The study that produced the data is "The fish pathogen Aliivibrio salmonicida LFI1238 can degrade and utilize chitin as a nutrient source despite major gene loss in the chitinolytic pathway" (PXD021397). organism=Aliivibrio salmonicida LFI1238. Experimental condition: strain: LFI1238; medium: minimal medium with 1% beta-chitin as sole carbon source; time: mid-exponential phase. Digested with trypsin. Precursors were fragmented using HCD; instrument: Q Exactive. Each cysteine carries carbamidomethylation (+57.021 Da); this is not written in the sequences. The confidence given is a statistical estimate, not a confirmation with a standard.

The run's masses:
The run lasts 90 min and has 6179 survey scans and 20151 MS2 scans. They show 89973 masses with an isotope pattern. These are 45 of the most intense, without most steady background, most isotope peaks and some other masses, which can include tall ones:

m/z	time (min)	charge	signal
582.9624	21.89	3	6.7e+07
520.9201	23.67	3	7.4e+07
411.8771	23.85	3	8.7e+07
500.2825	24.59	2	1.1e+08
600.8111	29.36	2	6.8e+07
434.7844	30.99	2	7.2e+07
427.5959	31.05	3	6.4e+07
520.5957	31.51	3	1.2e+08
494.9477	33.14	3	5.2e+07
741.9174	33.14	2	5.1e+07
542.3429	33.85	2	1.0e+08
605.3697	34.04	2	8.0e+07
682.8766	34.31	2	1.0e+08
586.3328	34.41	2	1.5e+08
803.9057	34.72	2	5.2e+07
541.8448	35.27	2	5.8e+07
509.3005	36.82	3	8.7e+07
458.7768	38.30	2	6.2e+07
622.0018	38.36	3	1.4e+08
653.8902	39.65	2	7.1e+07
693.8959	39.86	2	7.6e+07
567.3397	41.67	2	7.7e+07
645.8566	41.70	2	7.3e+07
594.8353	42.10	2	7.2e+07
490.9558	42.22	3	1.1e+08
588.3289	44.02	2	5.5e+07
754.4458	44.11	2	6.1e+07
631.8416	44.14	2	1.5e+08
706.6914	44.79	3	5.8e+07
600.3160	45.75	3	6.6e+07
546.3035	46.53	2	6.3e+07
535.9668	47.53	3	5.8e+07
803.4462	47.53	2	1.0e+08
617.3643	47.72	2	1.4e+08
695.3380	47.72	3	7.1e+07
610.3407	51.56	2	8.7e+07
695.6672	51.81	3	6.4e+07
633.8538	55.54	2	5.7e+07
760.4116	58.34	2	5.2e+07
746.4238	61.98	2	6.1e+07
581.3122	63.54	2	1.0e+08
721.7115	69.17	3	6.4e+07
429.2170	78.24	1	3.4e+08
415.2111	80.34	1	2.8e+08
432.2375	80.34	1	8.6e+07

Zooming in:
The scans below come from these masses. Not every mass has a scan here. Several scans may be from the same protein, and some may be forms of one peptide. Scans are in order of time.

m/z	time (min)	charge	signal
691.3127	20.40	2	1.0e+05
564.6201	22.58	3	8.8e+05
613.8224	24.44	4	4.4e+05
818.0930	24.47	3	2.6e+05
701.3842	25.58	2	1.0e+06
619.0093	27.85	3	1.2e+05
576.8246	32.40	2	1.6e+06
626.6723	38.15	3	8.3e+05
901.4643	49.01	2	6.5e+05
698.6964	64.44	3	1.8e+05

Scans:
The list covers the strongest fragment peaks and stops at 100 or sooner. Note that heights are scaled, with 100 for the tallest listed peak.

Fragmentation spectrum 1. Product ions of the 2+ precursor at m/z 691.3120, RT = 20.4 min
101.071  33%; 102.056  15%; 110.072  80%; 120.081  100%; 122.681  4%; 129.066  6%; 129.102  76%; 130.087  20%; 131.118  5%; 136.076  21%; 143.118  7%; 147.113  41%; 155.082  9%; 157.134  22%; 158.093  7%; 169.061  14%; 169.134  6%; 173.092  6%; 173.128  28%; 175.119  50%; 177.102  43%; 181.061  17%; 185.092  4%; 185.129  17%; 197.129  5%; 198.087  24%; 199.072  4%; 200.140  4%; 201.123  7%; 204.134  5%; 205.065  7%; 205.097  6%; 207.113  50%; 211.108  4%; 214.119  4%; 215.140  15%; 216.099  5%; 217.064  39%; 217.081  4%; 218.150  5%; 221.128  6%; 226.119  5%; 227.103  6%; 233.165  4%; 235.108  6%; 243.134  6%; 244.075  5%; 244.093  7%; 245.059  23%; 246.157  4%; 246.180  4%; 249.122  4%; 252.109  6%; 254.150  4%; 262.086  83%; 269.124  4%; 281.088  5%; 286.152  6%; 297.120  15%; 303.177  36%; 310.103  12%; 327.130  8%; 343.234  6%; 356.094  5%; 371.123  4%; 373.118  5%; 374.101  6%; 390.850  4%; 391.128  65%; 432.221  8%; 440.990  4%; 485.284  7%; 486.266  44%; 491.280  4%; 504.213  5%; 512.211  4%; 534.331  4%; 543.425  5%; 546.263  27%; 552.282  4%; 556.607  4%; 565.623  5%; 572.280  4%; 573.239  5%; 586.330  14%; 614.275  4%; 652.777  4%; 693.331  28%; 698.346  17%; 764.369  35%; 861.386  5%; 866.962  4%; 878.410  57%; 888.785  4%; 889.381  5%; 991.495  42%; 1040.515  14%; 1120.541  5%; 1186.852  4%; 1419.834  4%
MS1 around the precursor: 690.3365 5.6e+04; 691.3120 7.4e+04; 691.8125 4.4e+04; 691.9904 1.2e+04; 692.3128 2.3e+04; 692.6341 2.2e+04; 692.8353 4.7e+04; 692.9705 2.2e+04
Proposed peptide: M(ox)NELNAFNEQR - 0.99
Annotation:
| m/z | ion |
|---|---|
| 175.12 | y1 +R |
| 303.18 | y2 +Q |
| 432.22 | y3 +E |
| 546.26 | y4 +N |
| 693.33 | y5 +F |
| 764.37 | y6 +A |
| 878.41 | y7 +N |
| 991.50 | y8 +L |
| 1120.54 | y9 +E |
| 262.09 | b2 +M(ox)N |
| 391.13 | b3 +E |
| 504.21 | b4 +L |
| 158.09 | y1-17 |
| 286.15 | y2-17 |
| 861.39 | y7-17 |
| 198.09 | b2-64 |
| 244.08 | b2-18 |
| 245.06 | b2-17 |
| 327.13 | b3-64 |
| 373.12 | b3-18 |
| 374.10 | b3-17 |
| 101.07 | imm Q |
| 102.06 | imm E |
| 120.08 | imm F |

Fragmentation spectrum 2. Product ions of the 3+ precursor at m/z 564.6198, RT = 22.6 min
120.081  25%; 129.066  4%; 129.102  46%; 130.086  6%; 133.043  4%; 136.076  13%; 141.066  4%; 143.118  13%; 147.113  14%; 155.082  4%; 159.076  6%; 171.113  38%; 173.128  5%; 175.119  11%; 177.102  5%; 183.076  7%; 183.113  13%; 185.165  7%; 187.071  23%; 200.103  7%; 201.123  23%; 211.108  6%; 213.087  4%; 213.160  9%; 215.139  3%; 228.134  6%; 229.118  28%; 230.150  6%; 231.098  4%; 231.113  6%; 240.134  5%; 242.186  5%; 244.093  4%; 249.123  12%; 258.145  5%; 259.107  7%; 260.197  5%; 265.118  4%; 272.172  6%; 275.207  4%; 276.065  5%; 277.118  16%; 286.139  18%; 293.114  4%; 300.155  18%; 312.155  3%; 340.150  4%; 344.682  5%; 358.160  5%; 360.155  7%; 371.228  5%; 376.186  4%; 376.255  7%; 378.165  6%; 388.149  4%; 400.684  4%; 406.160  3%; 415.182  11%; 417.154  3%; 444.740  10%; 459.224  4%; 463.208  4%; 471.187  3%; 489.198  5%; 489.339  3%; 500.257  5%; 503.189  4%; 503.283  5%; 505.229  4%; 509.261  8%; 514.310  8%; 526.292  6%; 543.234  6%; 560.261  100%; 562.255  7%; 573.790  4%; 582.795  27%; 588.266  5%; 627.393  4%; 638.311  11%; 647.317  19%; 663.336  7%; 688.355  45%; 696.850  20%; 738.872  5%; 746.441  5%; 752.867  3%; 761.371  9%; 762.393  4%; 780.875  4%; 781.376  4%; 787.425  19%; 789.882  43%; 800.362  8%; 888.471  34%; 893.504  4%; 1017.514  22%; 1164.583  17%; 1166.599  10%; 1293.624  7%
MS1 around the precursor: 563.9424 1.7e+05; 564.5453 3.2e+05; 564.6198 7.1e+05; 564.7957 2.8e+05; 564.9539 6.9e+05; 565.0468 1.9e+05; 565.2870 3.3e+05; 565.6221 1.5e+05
Proposed peptide: IGEVEFETVKPCQR - 0.99
Annotation:
| m/z | ion |
|---|---|
| 175.12 | y1 +R |
| 463.21 | y3 +CQ |
| 560.26 | y4 +P |
| 688.36 | y5 +K |
| 344.68 | y5^2+ |
| 787.43 | y6 +V |
| 888.47 | y7 +T |
| 444.74 | y7^2+ |
| 1017.51 | y8 +E |
| 509.26 | y8^2+ |
| 1164.58 | y9 +F |
| 582.80 | y9^2+ |
| 1293.62 | y10 +E |
| 647.32 | y10^2+ |
| 696.85 | y11^2+ +V |
| 761.37 | y12^2+ +E |
| 789.88 | y13^2+ +G |
| 171.11 | b2 +IG |
| 300.16 | b3 +E |
| 543.23 | y4-17 |
| 500.26 | y8-18^2+ |
| 573.79 | y9-18^2+ |
| 638.31 | y10-18^2+ |
| 780.88 | y13-18^2+ |
| 781.38 | y13-17^2+ |
| 143.12 | a2 |
| 159.08 | int. GE-28 |
| 173.13 | int. TV-28 |
| 183.11 | int. TV-18 |
| 187.07 | int. GE |
| 201.12 | int. TV |
| 211.11 | int. EV-18 |
| 213.09 | int. ET-18 |
| 229.12 | int. EV |
| 231.10 | int. ET |
| 249.12 | int. EF-28 |
| 259.11 | int. EF-18 |
| 277.12 | int. EF |
| 286.14 | int. GEV |
| 340.15 | int. EVE-18 |
| 358.16 | int. EVE |
| 360.16 | int. FET-18 |
| 376.19 | int. VEF |
| 378.17 | int. FET |
| 388.15 | int. EFE-18 |
| 406.16 | int. EFE |
| 415.18 | int. GEVE |
| 505.23 | int. EVEF |
| 120.08 | imm F |
| 133.04 | imm C(cam) |
Apparently also in the isolation window: LKEYEVQAQDGTFEQITKK (4+, m/z 564.54): y1 147.11, b2 242.19, y2 275.21, b3 371.23, y3 376.26, y4 489.34, b5 663.34, y6 746.44, y7 893.50, y10 1166.60

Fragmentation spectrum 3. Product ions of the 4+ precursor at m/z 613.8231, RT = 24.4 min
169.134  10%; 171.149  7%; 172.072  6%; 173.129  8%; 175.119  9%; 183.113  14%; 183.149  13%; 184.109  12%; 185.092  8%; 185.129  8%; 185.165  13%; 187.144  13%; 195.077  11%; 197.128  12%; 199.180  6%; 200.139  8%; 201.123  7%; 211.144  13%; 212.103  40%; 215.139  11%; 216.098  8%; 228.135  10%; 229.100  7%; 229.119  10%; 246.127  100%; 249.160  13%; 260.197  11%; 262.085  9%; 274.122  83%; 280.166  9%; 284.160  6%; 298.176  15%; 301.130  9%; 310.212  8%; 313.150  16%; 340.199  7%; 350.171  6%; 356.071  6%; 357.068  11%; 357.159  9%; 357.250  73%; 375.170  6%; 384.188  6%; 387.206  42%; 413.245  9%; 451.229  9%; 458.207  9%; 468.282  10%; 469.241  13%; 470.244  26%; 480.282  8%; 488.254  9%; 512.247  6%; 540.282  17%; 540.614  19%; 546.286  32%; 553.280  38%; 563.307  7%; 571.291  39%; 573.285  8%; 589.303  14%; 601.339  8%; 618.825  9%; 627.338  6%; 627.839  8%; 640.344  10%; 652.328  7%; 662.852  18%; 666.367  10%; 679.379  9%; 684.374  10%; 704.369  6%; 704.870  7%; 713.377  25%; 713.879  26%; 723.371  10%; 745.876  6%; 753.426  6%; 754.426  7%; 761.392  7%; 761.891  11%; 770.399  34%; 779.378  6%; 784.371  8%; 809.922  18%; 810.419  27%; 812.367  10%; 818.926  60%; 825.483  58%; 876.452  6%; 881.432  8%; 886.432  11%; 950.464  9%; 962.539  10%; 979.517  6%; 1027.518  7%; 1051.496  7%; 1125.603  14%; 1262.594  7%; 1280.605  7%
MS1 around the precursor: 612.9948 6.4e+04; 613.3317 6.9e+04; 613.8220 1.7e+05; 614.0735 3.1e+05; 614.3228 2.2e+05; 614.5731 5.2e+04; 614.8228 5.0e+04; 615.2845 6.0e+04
Proposed peptide: CILTTINPNTAQYHPNKEPLK - 0.99
Annotation:
| m/z | ion |
|---|---|
| 260.20 | y2 +LK |
| 357.25 | y3 +P |
| 825.48 | y7 |
| 413.25 | y7^2+ |
| 962.54 | y8 +H |
| 1125.60 | y9 +Y |
| 563.31 | y9^2+ |
| 627.34 | y10^2+ +Q |
| 662.85 | y11^2+ +A |
| 713.38 | y12^2+ +T |
| 770.40 | y13^2+ +N |
| 818.93 | y14^2+ +P |
| 546.29 | y14^3+ |
| 274.12 | b2 +CI |
| 387.21 | b3 +L |
| 488.25 | b4 +T |
| 589.30 | b5 +T |
| 1027.52 | b9 |
| 468.28 | y4-18 |
| 618.83 | y10-17^2+ |
| 704.37 | y12-18^2+ |
| 704.87 | y12-17^2+ |
| 761.39 | y13-18^2+ |
| 761.89 | y13-17^2+ |
| 809.92 | y14-18^2+ |
| 810.42 | y14-17^2+ |
| 470.24 | b4-18 |
| 571.29 | b5-18 |
| 684.37 | b6-18 |
| 246.13 | a2 |
| 183.15 | int. PL-28 |
| 184.11 | int. NP-28 |
| 187.14 | int. LT-28 |
| 197.13 | int. LT-18 |
| 200.14 | int. IN-28 |
| 211.14 | int. PL |
| 212.10 | int. NP |
| 215.14 | int. LT |
| 216.10 | int. NT |
| 228.14 | int. IN |
| 301.13 | int. YH |
| 313.15 | int. PNT |
| 340.20 | int. PNK |
| 384.19 | int. PNTA |
| 469.24 | int. PNKE |
| 512.25 | int. PNTAQ |
| 679.38 | int. PNKEPL |
| 627.84 | y10^2+ 13C |
| 713.88 | y12^2+ 13C |

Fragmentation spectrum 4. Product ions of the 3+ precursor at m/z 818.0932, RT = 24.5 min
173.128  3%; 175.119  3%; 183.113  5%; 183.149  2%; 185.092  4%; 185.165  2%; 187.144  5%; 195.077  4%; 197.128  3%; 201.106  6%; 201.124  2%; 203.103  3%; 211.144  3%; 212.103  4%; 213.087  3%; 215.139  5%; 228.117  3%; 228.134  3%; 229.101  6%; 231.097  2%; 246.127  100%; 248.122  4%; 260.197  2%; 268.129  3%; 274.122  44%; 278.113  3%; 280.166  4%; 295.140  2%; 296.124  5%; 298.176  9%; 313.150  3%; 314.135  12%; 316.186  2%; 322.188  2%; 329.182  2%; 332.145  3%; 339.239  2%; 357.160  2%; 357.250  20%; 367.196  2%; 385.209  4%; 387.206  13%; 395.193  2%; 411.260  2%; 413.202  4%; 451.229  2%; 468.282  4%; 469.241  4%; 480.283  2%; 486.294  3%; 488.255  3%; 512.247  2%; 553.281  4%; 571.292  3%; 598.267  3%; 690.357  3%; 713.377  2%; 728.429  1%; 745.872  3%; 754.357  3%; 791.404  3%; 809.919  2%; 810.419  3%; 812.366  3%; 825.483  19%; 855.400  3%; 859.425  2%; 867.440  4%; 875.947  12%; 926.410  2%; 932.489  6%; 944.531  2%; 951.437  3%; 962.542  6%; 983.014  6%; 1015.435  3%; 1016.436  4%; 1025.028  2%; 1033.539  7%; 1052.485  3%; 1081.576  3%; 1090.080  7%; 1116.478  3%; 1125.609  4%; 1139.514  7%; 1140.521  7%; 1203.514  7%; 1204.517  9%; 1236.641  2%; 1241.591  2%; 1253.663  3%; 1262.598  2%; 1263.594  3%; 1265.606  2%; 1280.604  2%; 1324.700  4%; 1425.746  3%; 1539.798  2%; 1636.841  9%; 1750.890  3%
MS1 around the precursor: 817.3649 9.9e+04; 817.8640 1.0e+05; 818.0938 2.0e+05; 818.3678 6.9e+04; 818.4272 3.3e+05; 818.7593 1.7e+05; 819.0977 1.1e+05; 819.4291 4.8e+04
Same neutral mass as scan 3, at another charge and at about the same time. The peaks in common include scan 3's b3, b4, y2, y3, y7, y8, y9 and y12^2+.
Proposed peptide: CILTTINPNTAQYHPNKEPLK - 0.99
Annotation:
| m/z | ion |
|---|---|
| 260.20 | y2 +LK |
| 357.25 | y3 +P |
| 486.29 | y4 +E |
| 728.43 | y6 +NK |
| 825.48 | y7 +P |
| 962.54 | y8 +H |
| 1125.61 | y9 +Y |
| 1253.66 | y10 +Q |
| 1324.70 | y11 +A |
| 1425.75 | y12 +T |
| 713.38 | y12^2+ |
| 1539.80 | y13 +N |
| 1636.84 | y14 +P |
| 1750.89 | y15 +N |
| 875.95 | y15^2+ |
| 932.49 | y16^2+ +I |
| 983.01 | y17^2+ +T |
| 1033.54 | y18^2+ +T |
| 1090.08 | y19^2+ +L |
| 274.12 | b2 +CI |
| 387.21 | b3 +L |
| 488.26 | b4 +T |
| 339.24 | y3-18 |
| 468.28 | y4-18 |
| 944.53 | y8-18 |
| 1236.64 | y10-17 |
| 809.92 | y14-18^2+ |
| 810.42 | y14-17^2+ |
| 867.44 | y15-17^2+ |
| 1025.03 | y18-17^2+ |
| 571.29 | b5-18 |
| 246.13 | a2 |
| 183.15 | int. PL-28 |
| 185.09 | int. TT-18 |
| 187.14 | int. LT-28 |
| 197.13 | int. LT-18 |
| 203.10 | int. TT |
| 211.14 | int. PL |
| 212.10 | int. NP |
| 215.14 | int. LT |
| 228.13 | int. IN |
| 295.14 | int. PNT-18 |
| 298.18 | int. LTT-18 |
| 313.15 | int. PNT |
| 316.19 | int. LTT |
| 329.18 | int. TIN |
| 469.24 | int. PNKE |
| 512.25 | int. PNTAQ |
Apparently also in the isolation window: ETTVSTCTGVEM(ox)FR (2+, m/z 817.36): y1 175.12, b2 231.10, y2 322.19, b3 332.15, y4 598.27, y6 754.36, y7 855.40, y8 1015.44, y9 1116.48, y10 1203.51

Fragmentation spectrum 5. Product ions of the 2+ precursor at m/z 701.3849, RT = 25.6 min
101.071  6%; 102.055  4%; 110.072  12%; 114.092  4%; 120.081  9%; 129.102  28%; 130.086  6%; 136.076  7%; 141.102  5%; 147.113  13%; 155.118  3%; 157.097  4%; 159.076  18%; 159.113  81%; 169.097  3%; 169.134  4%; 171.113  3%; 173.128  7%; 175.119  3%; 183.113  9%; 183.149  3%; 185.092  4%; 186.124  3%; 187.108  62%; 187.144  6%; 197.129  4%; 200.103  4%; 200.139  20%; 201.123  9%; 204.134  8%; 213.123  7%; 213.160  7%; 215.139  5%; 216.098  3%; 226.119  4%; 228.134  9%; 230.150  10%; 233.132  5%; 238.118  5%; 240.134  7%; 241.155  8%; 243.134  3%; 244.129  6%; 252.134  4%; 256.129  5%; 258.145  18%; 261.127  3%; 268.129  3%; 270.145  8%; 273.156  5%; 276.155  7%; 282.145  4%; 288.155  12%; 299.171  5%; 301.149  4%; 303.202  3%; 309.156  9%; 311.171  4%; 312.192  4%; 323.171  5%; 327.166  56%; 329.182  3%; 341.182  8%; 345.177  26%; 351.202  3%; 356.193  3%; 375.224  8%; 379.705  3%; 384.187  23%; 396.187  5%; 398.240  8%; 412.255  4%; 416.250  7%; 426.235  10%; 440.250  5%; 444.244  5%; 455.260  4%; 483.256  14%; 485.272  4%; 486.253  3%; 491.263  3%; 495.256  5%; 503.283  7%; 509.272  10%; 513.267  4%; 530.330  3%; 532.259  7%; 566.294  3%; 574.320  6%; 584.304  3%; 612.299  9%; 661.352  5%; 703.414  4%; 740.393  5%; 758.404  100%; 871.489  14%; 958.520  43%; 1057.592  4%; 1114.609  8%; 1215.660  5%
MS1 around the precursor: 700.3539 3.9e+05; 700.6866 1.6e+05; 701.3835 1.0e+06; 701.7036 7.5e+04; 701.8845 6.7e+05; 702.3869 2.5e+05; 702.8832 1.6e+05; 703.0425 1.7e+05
Proposed peptide: SVTGVSLPSAQVEK - 0.99
Annotation:
| m/z | ion |
|---|---|
| 147.11 | y1 +K |
| 276.16 | y2 +E |
| 375.22 | y3 +V |
| 503.28 | y4 +Q |
| 574.32 | y5 +A |
| 661.35 | y6 +S |
| 758.40 | y7 +P |
| 379.71 | y7^2+ |
| 871.49 | y8 +L |
| 958.52 | y9 +S |
| 1057.59 | y10 +V |
| 1114.61 | y11 +G |
| 1215.66 | y12 +T |
| 187.11 | b2 +SV |
| 288.16 | b3 +T |
| 345.18 | b4 +G |
| 444.24 | b5 +V |
| 129.10 | y1-18 |
| 130.09 | y1-17 |
| 258.15 | y2-18 |
| 485.27 | y4-18 |
| 486.25 | y4-17 |
| 740.39 | y7-18 |
| 169.10 | b2-18 |
| 270.15 | b3-18 |
| 327.17 | b4-18 |
| 426.24 | b5-18 |
| 513.27 | b6-18 |
| 159.11 | a2 |
| 416.25 | a5 |
| 157.10 | int. GV |
| 159.08 | int. TG |
| 173.13 | int. VT-28 |
| 183.11 | int. VT-18 |
| 185.09 | int. PS |
| 200.10 | int. AQ |
| 200.14 | int. QV-28 |
| 201.12 | int. VT |
| 226.12 | int. GVS-18 |
| 228.13 | int. QV |
| 238.12 | int. PSA-18 |
| 244.13 | int. GVS |
| 256.13 | int. PSA |
| 299.17 | int. AQV |
| 384.19 | int. PSAQ |
| 483.26 | int. PSAQV |
| 612.30 | int. PSAQVE |
| 101.07 | imm Q |
| 102.06 | imm E |

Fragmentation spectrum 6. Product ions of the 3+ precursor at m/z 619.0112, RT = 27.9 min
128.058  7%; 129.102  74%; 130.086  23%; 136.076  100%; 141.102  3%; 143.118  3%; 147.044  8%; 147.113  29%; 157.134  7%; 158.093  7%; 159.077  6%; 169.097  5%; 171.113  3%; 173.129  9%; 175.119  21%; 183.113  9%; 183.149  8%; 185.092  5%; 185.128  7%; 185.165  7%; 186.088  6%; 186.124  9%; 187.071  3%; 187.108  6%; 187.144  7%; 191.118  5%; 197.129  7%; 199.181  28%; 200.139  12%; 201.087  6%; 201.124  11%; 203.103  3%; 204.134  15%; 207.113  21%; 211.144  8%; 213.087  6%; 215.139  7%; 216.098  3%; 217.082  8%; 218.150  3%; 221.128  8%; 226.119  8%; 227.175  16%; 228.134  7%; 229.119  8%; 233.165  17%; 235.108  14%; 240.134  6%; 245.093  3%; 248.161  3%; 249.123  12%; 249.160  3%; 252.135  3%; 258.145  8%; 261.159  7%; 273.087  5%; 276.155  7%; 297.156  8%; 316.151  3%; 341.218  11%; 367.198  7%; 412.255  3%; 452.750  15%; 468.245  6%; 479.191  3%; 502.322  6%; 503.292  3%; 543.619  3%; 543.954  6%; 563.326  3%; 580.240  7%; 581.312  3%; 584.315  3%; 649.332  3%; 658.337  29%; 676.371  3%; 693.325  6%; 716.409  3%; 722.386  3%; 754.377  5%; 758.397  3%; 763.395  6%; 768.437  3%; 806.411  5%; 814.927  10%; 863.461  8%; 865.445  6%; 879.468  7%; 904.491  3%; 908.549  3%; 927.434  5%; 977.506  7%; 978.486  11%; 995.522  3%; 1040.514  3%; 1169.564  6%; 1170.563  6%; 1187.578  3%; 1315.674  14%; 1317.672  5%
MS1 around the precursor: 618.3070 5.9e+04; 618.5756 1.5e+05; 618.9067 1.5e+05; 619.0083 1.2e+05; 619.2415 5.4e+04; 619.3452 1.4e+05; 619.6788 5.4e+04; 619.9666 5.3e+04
Proposed peptide: LLNAKPAQDMRDLLEK - 0.99
Annotation:
| m/z | ion |
|---|---|
| 147.11 | y1 +K |
| 276.16 | y2 +E |
| 502.32 | y4 +LL |
| 904.49 | y7 +MRD |
| 452.75 | y7^2+ |
| 1315.67 | y11 |
| 658.34 | y11^2+ |
| 722.39 | y12^2+ +K |
| 814.93 | y14^2+ +NA |
| 543.62 | y14^3+ |
| 581.31 | y15^3+ +L |
| 227.18 | b2 +LL |
| 341.22 | b3 +N |
| 412.26 | b4 +A |
| 129.10 | y1-18 |
| 130.09 | y1-17 |
| 258.15 | y2-18 |
| 649.33 | y11-18^2+ |
| 806.41 | y14-17^2+ |
| 199.18 | a2 |
| 297.16 | int. PAQ |

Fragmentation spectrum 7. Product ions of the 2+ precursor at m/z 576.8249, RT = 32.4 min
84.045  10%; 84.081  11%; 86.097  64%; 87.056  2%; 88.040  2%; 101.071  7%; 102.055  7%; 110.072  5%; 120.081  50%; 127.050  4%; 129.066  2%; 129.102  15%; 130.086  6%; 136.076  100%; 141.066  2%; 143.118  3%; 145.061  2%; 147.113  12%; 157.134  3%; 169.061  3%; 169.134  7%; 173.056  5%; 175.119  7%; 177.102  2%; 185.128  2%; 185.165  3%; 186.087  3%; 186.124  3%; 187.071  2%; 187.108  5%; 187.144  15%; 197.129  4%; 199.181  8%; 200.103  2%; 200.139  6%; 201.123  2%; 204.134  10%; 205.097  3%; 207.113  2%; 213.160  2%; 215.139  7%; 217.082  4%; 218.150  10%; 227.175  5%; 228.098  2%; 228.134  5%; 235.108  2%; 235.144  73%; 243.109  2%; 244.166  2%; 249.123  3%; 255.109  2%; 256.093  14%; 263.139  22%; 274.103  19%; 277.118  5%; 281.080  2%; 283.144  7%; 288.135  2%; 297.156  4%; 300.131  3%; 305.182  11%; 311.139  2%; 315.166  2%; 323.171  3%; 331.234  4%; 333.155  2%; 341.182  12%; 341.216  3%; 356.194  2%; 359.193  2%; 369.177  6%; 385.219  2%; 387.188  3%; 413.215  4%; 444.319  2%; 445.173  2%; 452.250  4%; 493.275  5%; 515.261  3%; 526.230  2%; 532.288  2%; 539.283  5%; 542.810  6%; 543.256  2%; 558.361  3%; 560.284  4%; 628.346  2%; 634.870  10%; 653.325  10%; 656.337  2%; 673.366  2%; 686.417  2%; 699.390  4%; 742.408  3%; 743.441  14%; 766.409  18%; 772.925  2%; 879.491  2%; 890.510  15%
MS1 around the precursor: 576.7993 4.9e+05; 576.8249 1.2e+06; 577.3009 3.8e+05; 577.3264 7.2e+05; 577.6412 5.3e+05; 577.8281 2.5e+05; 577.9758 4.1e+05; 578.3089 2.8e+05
Proposed peptide: VYFGQNLIAK - 0.99
Annotation:
| m/z | ion |
|---|---|
| 147.11 | y1 +K |
| 218.15 | y2 +A |
| 331.23 | y3 +I |
| 444.32 | y4 +L |
| 558.36 | y5 +N |
| 686.42 | y6 +Q |
| 743.44 | y7 +G |
| 890.51 | y8 +F |
| 263.14 | b2 +VY |
| 129.10 | y1-18 |
| 130.09 | y1-17 |
| 200.14 | y2-18 |
| 201.12 | y2-17 |
| 235.14 | a2 |
| 157.13 | int. IA-28 |
| 177.10 | int. FG-28 |
| 185.13 | int. IA |
| 186.09 | int. GQ |
| 199.18 | int. LI-28 |
| 205.10 | int. FG |
| 227.18 | int. LI |
| 228.13 | int. NL |
| 243.11 | int. QN |
| 283.14 | int. YF-28 |
| 300.13 | int. GQN |
| 311.14 | int. YF |
| 333.16 | int. FGQ |
| 341.22 | int. NLI |
| 356.19 | int. QNL |
| 413.22 | int. GQNL |
| 84.05 | imm Q-17 |
| 84.08 | imm K-17 |
| 86.10 | imm L/I |
| 87.06 | imm N |
| 101.07 | imm Q |
| 120.08 | imm F |
| 136.08 | imm Y |
Apparently also in the isolation window: GDTILNSFTGK (2+, m/z 576.80): b2 173.06, y2 204.13, b3 274.10, y3 305.18, b4 387.19, y4 452.25, y5 539.28, y6 653.33, y7 766.41, y8 879.49

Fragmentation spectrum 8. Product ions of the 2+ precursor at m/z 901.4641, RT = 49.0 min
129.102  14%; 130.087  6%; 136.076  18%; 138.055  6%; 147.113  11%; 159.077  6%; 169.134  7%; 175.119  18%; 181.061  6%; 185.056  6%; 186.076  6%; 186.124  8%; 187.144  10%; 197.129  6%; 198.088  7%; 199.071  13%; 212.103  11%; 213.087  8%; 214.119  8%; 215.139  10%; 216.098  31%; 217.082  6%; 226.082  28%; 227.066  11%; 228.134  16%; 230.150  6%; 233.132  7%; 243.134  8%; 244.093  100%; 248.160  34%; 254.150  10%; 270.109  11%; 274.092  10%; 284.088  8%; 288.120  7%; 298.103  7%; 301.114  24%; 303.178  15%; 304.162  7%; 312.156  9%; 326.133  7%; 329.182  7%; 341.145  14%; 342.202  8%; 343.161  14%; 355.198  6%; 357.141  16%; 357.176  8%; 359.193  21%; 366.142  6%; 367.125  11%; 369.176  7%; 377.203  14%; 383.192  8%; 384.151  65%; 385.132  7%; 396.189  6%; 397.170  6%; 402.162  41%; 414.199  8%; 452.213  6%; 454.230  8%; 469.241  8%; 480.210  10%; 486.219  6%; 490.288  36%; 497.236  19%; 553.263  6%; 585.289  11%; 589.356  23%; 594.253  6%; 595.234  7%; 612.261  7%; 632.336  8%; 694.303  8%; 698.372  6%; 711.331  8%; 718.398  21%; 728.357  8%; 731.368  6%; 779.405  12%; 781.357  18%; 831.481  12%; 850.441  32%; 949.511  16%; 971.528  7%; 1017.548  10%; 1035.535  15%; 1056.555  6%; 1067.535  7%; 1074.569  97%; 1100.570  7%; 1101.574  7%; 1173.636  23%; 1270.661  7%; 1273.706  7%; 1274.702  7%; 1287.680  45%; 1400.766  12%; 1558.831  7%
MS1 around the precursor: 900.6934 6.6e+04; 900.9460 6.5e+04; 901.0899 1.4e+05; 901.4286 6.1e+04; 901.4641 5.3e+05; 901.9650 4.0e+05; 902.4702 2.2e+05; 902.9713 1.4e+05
Proposed peptide: NEGTINVGDAIEVLETK - 0.99
Annotation:
| m/z | ion |
|---|---|
| 147.11 | y1 +K |
| 248.16 | y2 +T |
| 377.20 | y3 +E |
| 490.29 | y4 +L |
| 589.36 | y5 +V |
| 718.40 | y6 +E |
| 831.48 | y7 +I |
| 1017.55 | y9 +DA |
| 1074.57 | y10 +G |
| 1173.64 | y11 +V |
| 1287.68 | y12 +N |
| 1400.77 | y13 +I |
| 1558.83 | y15 +GT |
| 244.09 | b2 +NE |
| 301.11 | b3 +G |
| 402.16 | b4 +T |
| 728.36 | b7 +INV |
| 129.10 | y1-18 |
| 130.09 | y1-17 |
| 230.15 | y2-18 |
| 359.19 | y3-18 |
| 1056.56 | y10-18 |
| 1270.66 | y12-17 |
| 226.08 | b2-18 |
| 227.07 | b2-17 |
| 284.09 | b3-17 |
| 384.15 | b4-18 |
| 385.13 | b4-17 |
| 497.24 | b5-18 |
| 612.26 | b6-17 |
| 711.33 | b7-17 |
| 216.10 | a2 |
| 159.08 | int. GT |
| 186.12 | int. NV-28 |
| 187.14 | int. TI-28 |
| 197.13 | int. TI-18 |
| 214.12 | int. NV |
| 215.14 | int. TI |
| 228.13 | int. IN |
| 243.13 | int. IE |
| 270.11 | int. EGT-18 |
| 288.12 | int. EGT |
| 329.18 | int. TIN |
| 342.20 | int. IEV |
| 343.16 | int. VGDA |
| 357.18 | int. GDAI |

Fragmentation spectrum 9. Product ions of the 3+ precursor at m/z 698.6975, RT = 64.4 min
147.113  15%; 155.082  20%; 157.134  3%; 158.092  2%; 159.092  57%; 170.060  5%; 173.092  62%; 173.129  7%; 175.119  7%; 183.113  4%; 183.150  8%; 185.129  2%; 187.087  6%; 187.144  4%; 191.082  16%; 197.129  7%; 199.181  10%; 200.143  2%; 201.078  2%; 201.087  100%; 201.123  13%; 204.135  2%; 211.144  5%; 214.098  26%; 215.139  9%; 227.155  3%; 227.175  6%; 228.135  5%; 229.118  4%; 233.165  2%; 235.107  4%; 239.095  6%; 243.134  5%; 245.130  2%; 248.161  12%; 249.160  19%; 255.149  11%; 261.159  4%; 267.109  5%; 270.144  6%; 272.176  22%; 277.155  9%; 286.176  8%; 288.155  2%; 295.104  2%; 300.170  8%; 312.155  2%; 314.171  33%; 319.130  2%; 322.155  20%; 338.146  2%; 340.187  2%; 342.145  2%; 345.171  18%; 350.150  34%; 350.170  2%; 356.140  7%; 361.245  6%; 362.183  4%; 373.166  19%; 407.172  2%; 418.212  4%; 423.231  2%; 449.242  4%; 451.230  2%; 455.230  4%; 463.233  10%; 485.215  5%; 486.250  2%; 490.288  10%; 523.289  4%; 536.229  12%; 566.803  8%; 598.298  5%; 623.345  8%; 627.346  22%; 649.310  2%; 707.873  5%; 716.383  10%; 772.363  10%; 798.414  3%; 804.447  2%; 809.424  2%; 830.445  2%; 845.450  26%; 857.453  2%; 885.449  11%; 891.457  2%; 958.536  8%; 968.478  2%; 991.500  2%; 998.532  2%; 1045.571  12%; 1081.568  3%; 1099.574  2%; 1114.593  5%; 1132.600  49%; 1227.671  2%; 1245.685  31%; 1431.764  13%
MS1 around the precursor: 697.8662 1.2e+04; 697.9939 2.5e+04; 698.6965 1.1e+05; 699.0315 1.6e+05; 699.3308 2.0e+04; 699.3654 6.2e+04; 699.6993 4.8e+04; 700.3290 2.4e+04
Proposed peptide: AEIYWWLSSLFAHELTK - 0.99
Annotation:
| m/z | ion |
|---|---|
| 147.11 | y1 +K |
| 248.16 | y2 +T |
| 361.25 | y3 +L |
| 490.29 | y4 +E |
| 627.35 | y5 +H |
| 845.45 | y7 +FA |
| 423.23 | y7^2+ |
| 958.54 | y8 +L |
| 1045.57 | y9 +S |
| 523.29 | y9^2+ |
| 1132.60 | y10 +S |
| 566.80 | y10^2+ |
| 1245.69 | y11 +L |
| 623.35 | y11^2+ |
| 1431.76 | y12 +W |
| 716.38 | y12^2+ |
| 809.42 | y13^2+ +W |
| 201.09 | b2 +AE |
| 314.17 | b3 +I |
| 1114.59 | y10-18 |
| 1227.67 | y11-18 |
| 707.87 | y12-17^2+ |
| 173.09 | a2 |
| 286.18 | a3 |
| 173.13 | int. LS-28 |
| 183.11 | int. LS-18 |
| 187.14 | int. LT-28 |
| 197.13 | int. LT-18 |
| 201.12 | int. LS |
| 215.14 | int. LT |
| 233.17 | int. LF-28 |
| 243.13 | int. EI |
| 249.16 | int. IY-28 |
| 261.16 | int. LF |
| 267.11 | int. HE |
| 270.14 | int. LSS-18 |
| 272.18 | int. WL-28 |
| 277.16 | int. IY |
| 288.16 | int. LSS |
| 300.17 | int. WL |
| 322.16 | int. YW-28 |
| 338.15 | int. AHE |
| 345.17 | int. WW-28 |
| 350.15 | int. YW |
| 373.17 | int. WW |
| 451.23 | int. AHEL |
| 463.23 | int. IYW |
| 485.22 | int. FAHE |
| 486.25 | int. WWL |
| 536.23 | int. YWW |
| 649.31 | int. IYWW |
| 159.09 | imm W |

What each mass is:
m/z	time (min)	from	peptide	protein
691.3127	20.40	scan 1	M(ox)NELNAFNEQR	torD
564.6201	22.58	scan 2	IGEVEFETVKPCQR	Ferredoxin (B6ER40)
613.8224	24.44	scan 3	CILTTINPNTAQYHPNKEPLK	Ferredoxin (B6ER40)
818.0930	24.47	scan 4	CILTTINPNTAQYHPNKEPLK	Ferredoxin (B6ER40)
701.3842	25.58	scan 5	SVTGVSLPSAQVEK	Ferredoxin (B6ER40)
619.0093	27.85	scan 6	LLNAKPAQDMRDLLEK	torD
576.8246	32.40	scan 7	VYFGQNLIAK	Ferredoxin (B6ER40)
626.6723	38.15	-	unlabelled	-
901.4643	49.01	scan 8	NEGTINVGDAIEVLETK	Ferredoxin (B6ER40)
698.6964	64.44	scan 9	AEIYWWLSSLFAHELTK	torD

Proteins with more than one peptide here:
- Scans 1, 6 and 9: 3 peptides of Chaperone protein TorD (torD, B6EH87). These scans cover residues 1-28 and 105-120 of its 215 residues.
- Scans 2, 3, 4, 5, 7 and 8: 5 peptides of Ferredoxin (VSAL_II0416, B6ER40). These scans cover residues 24-37, 202-236 and 249-275 of its 390 residues.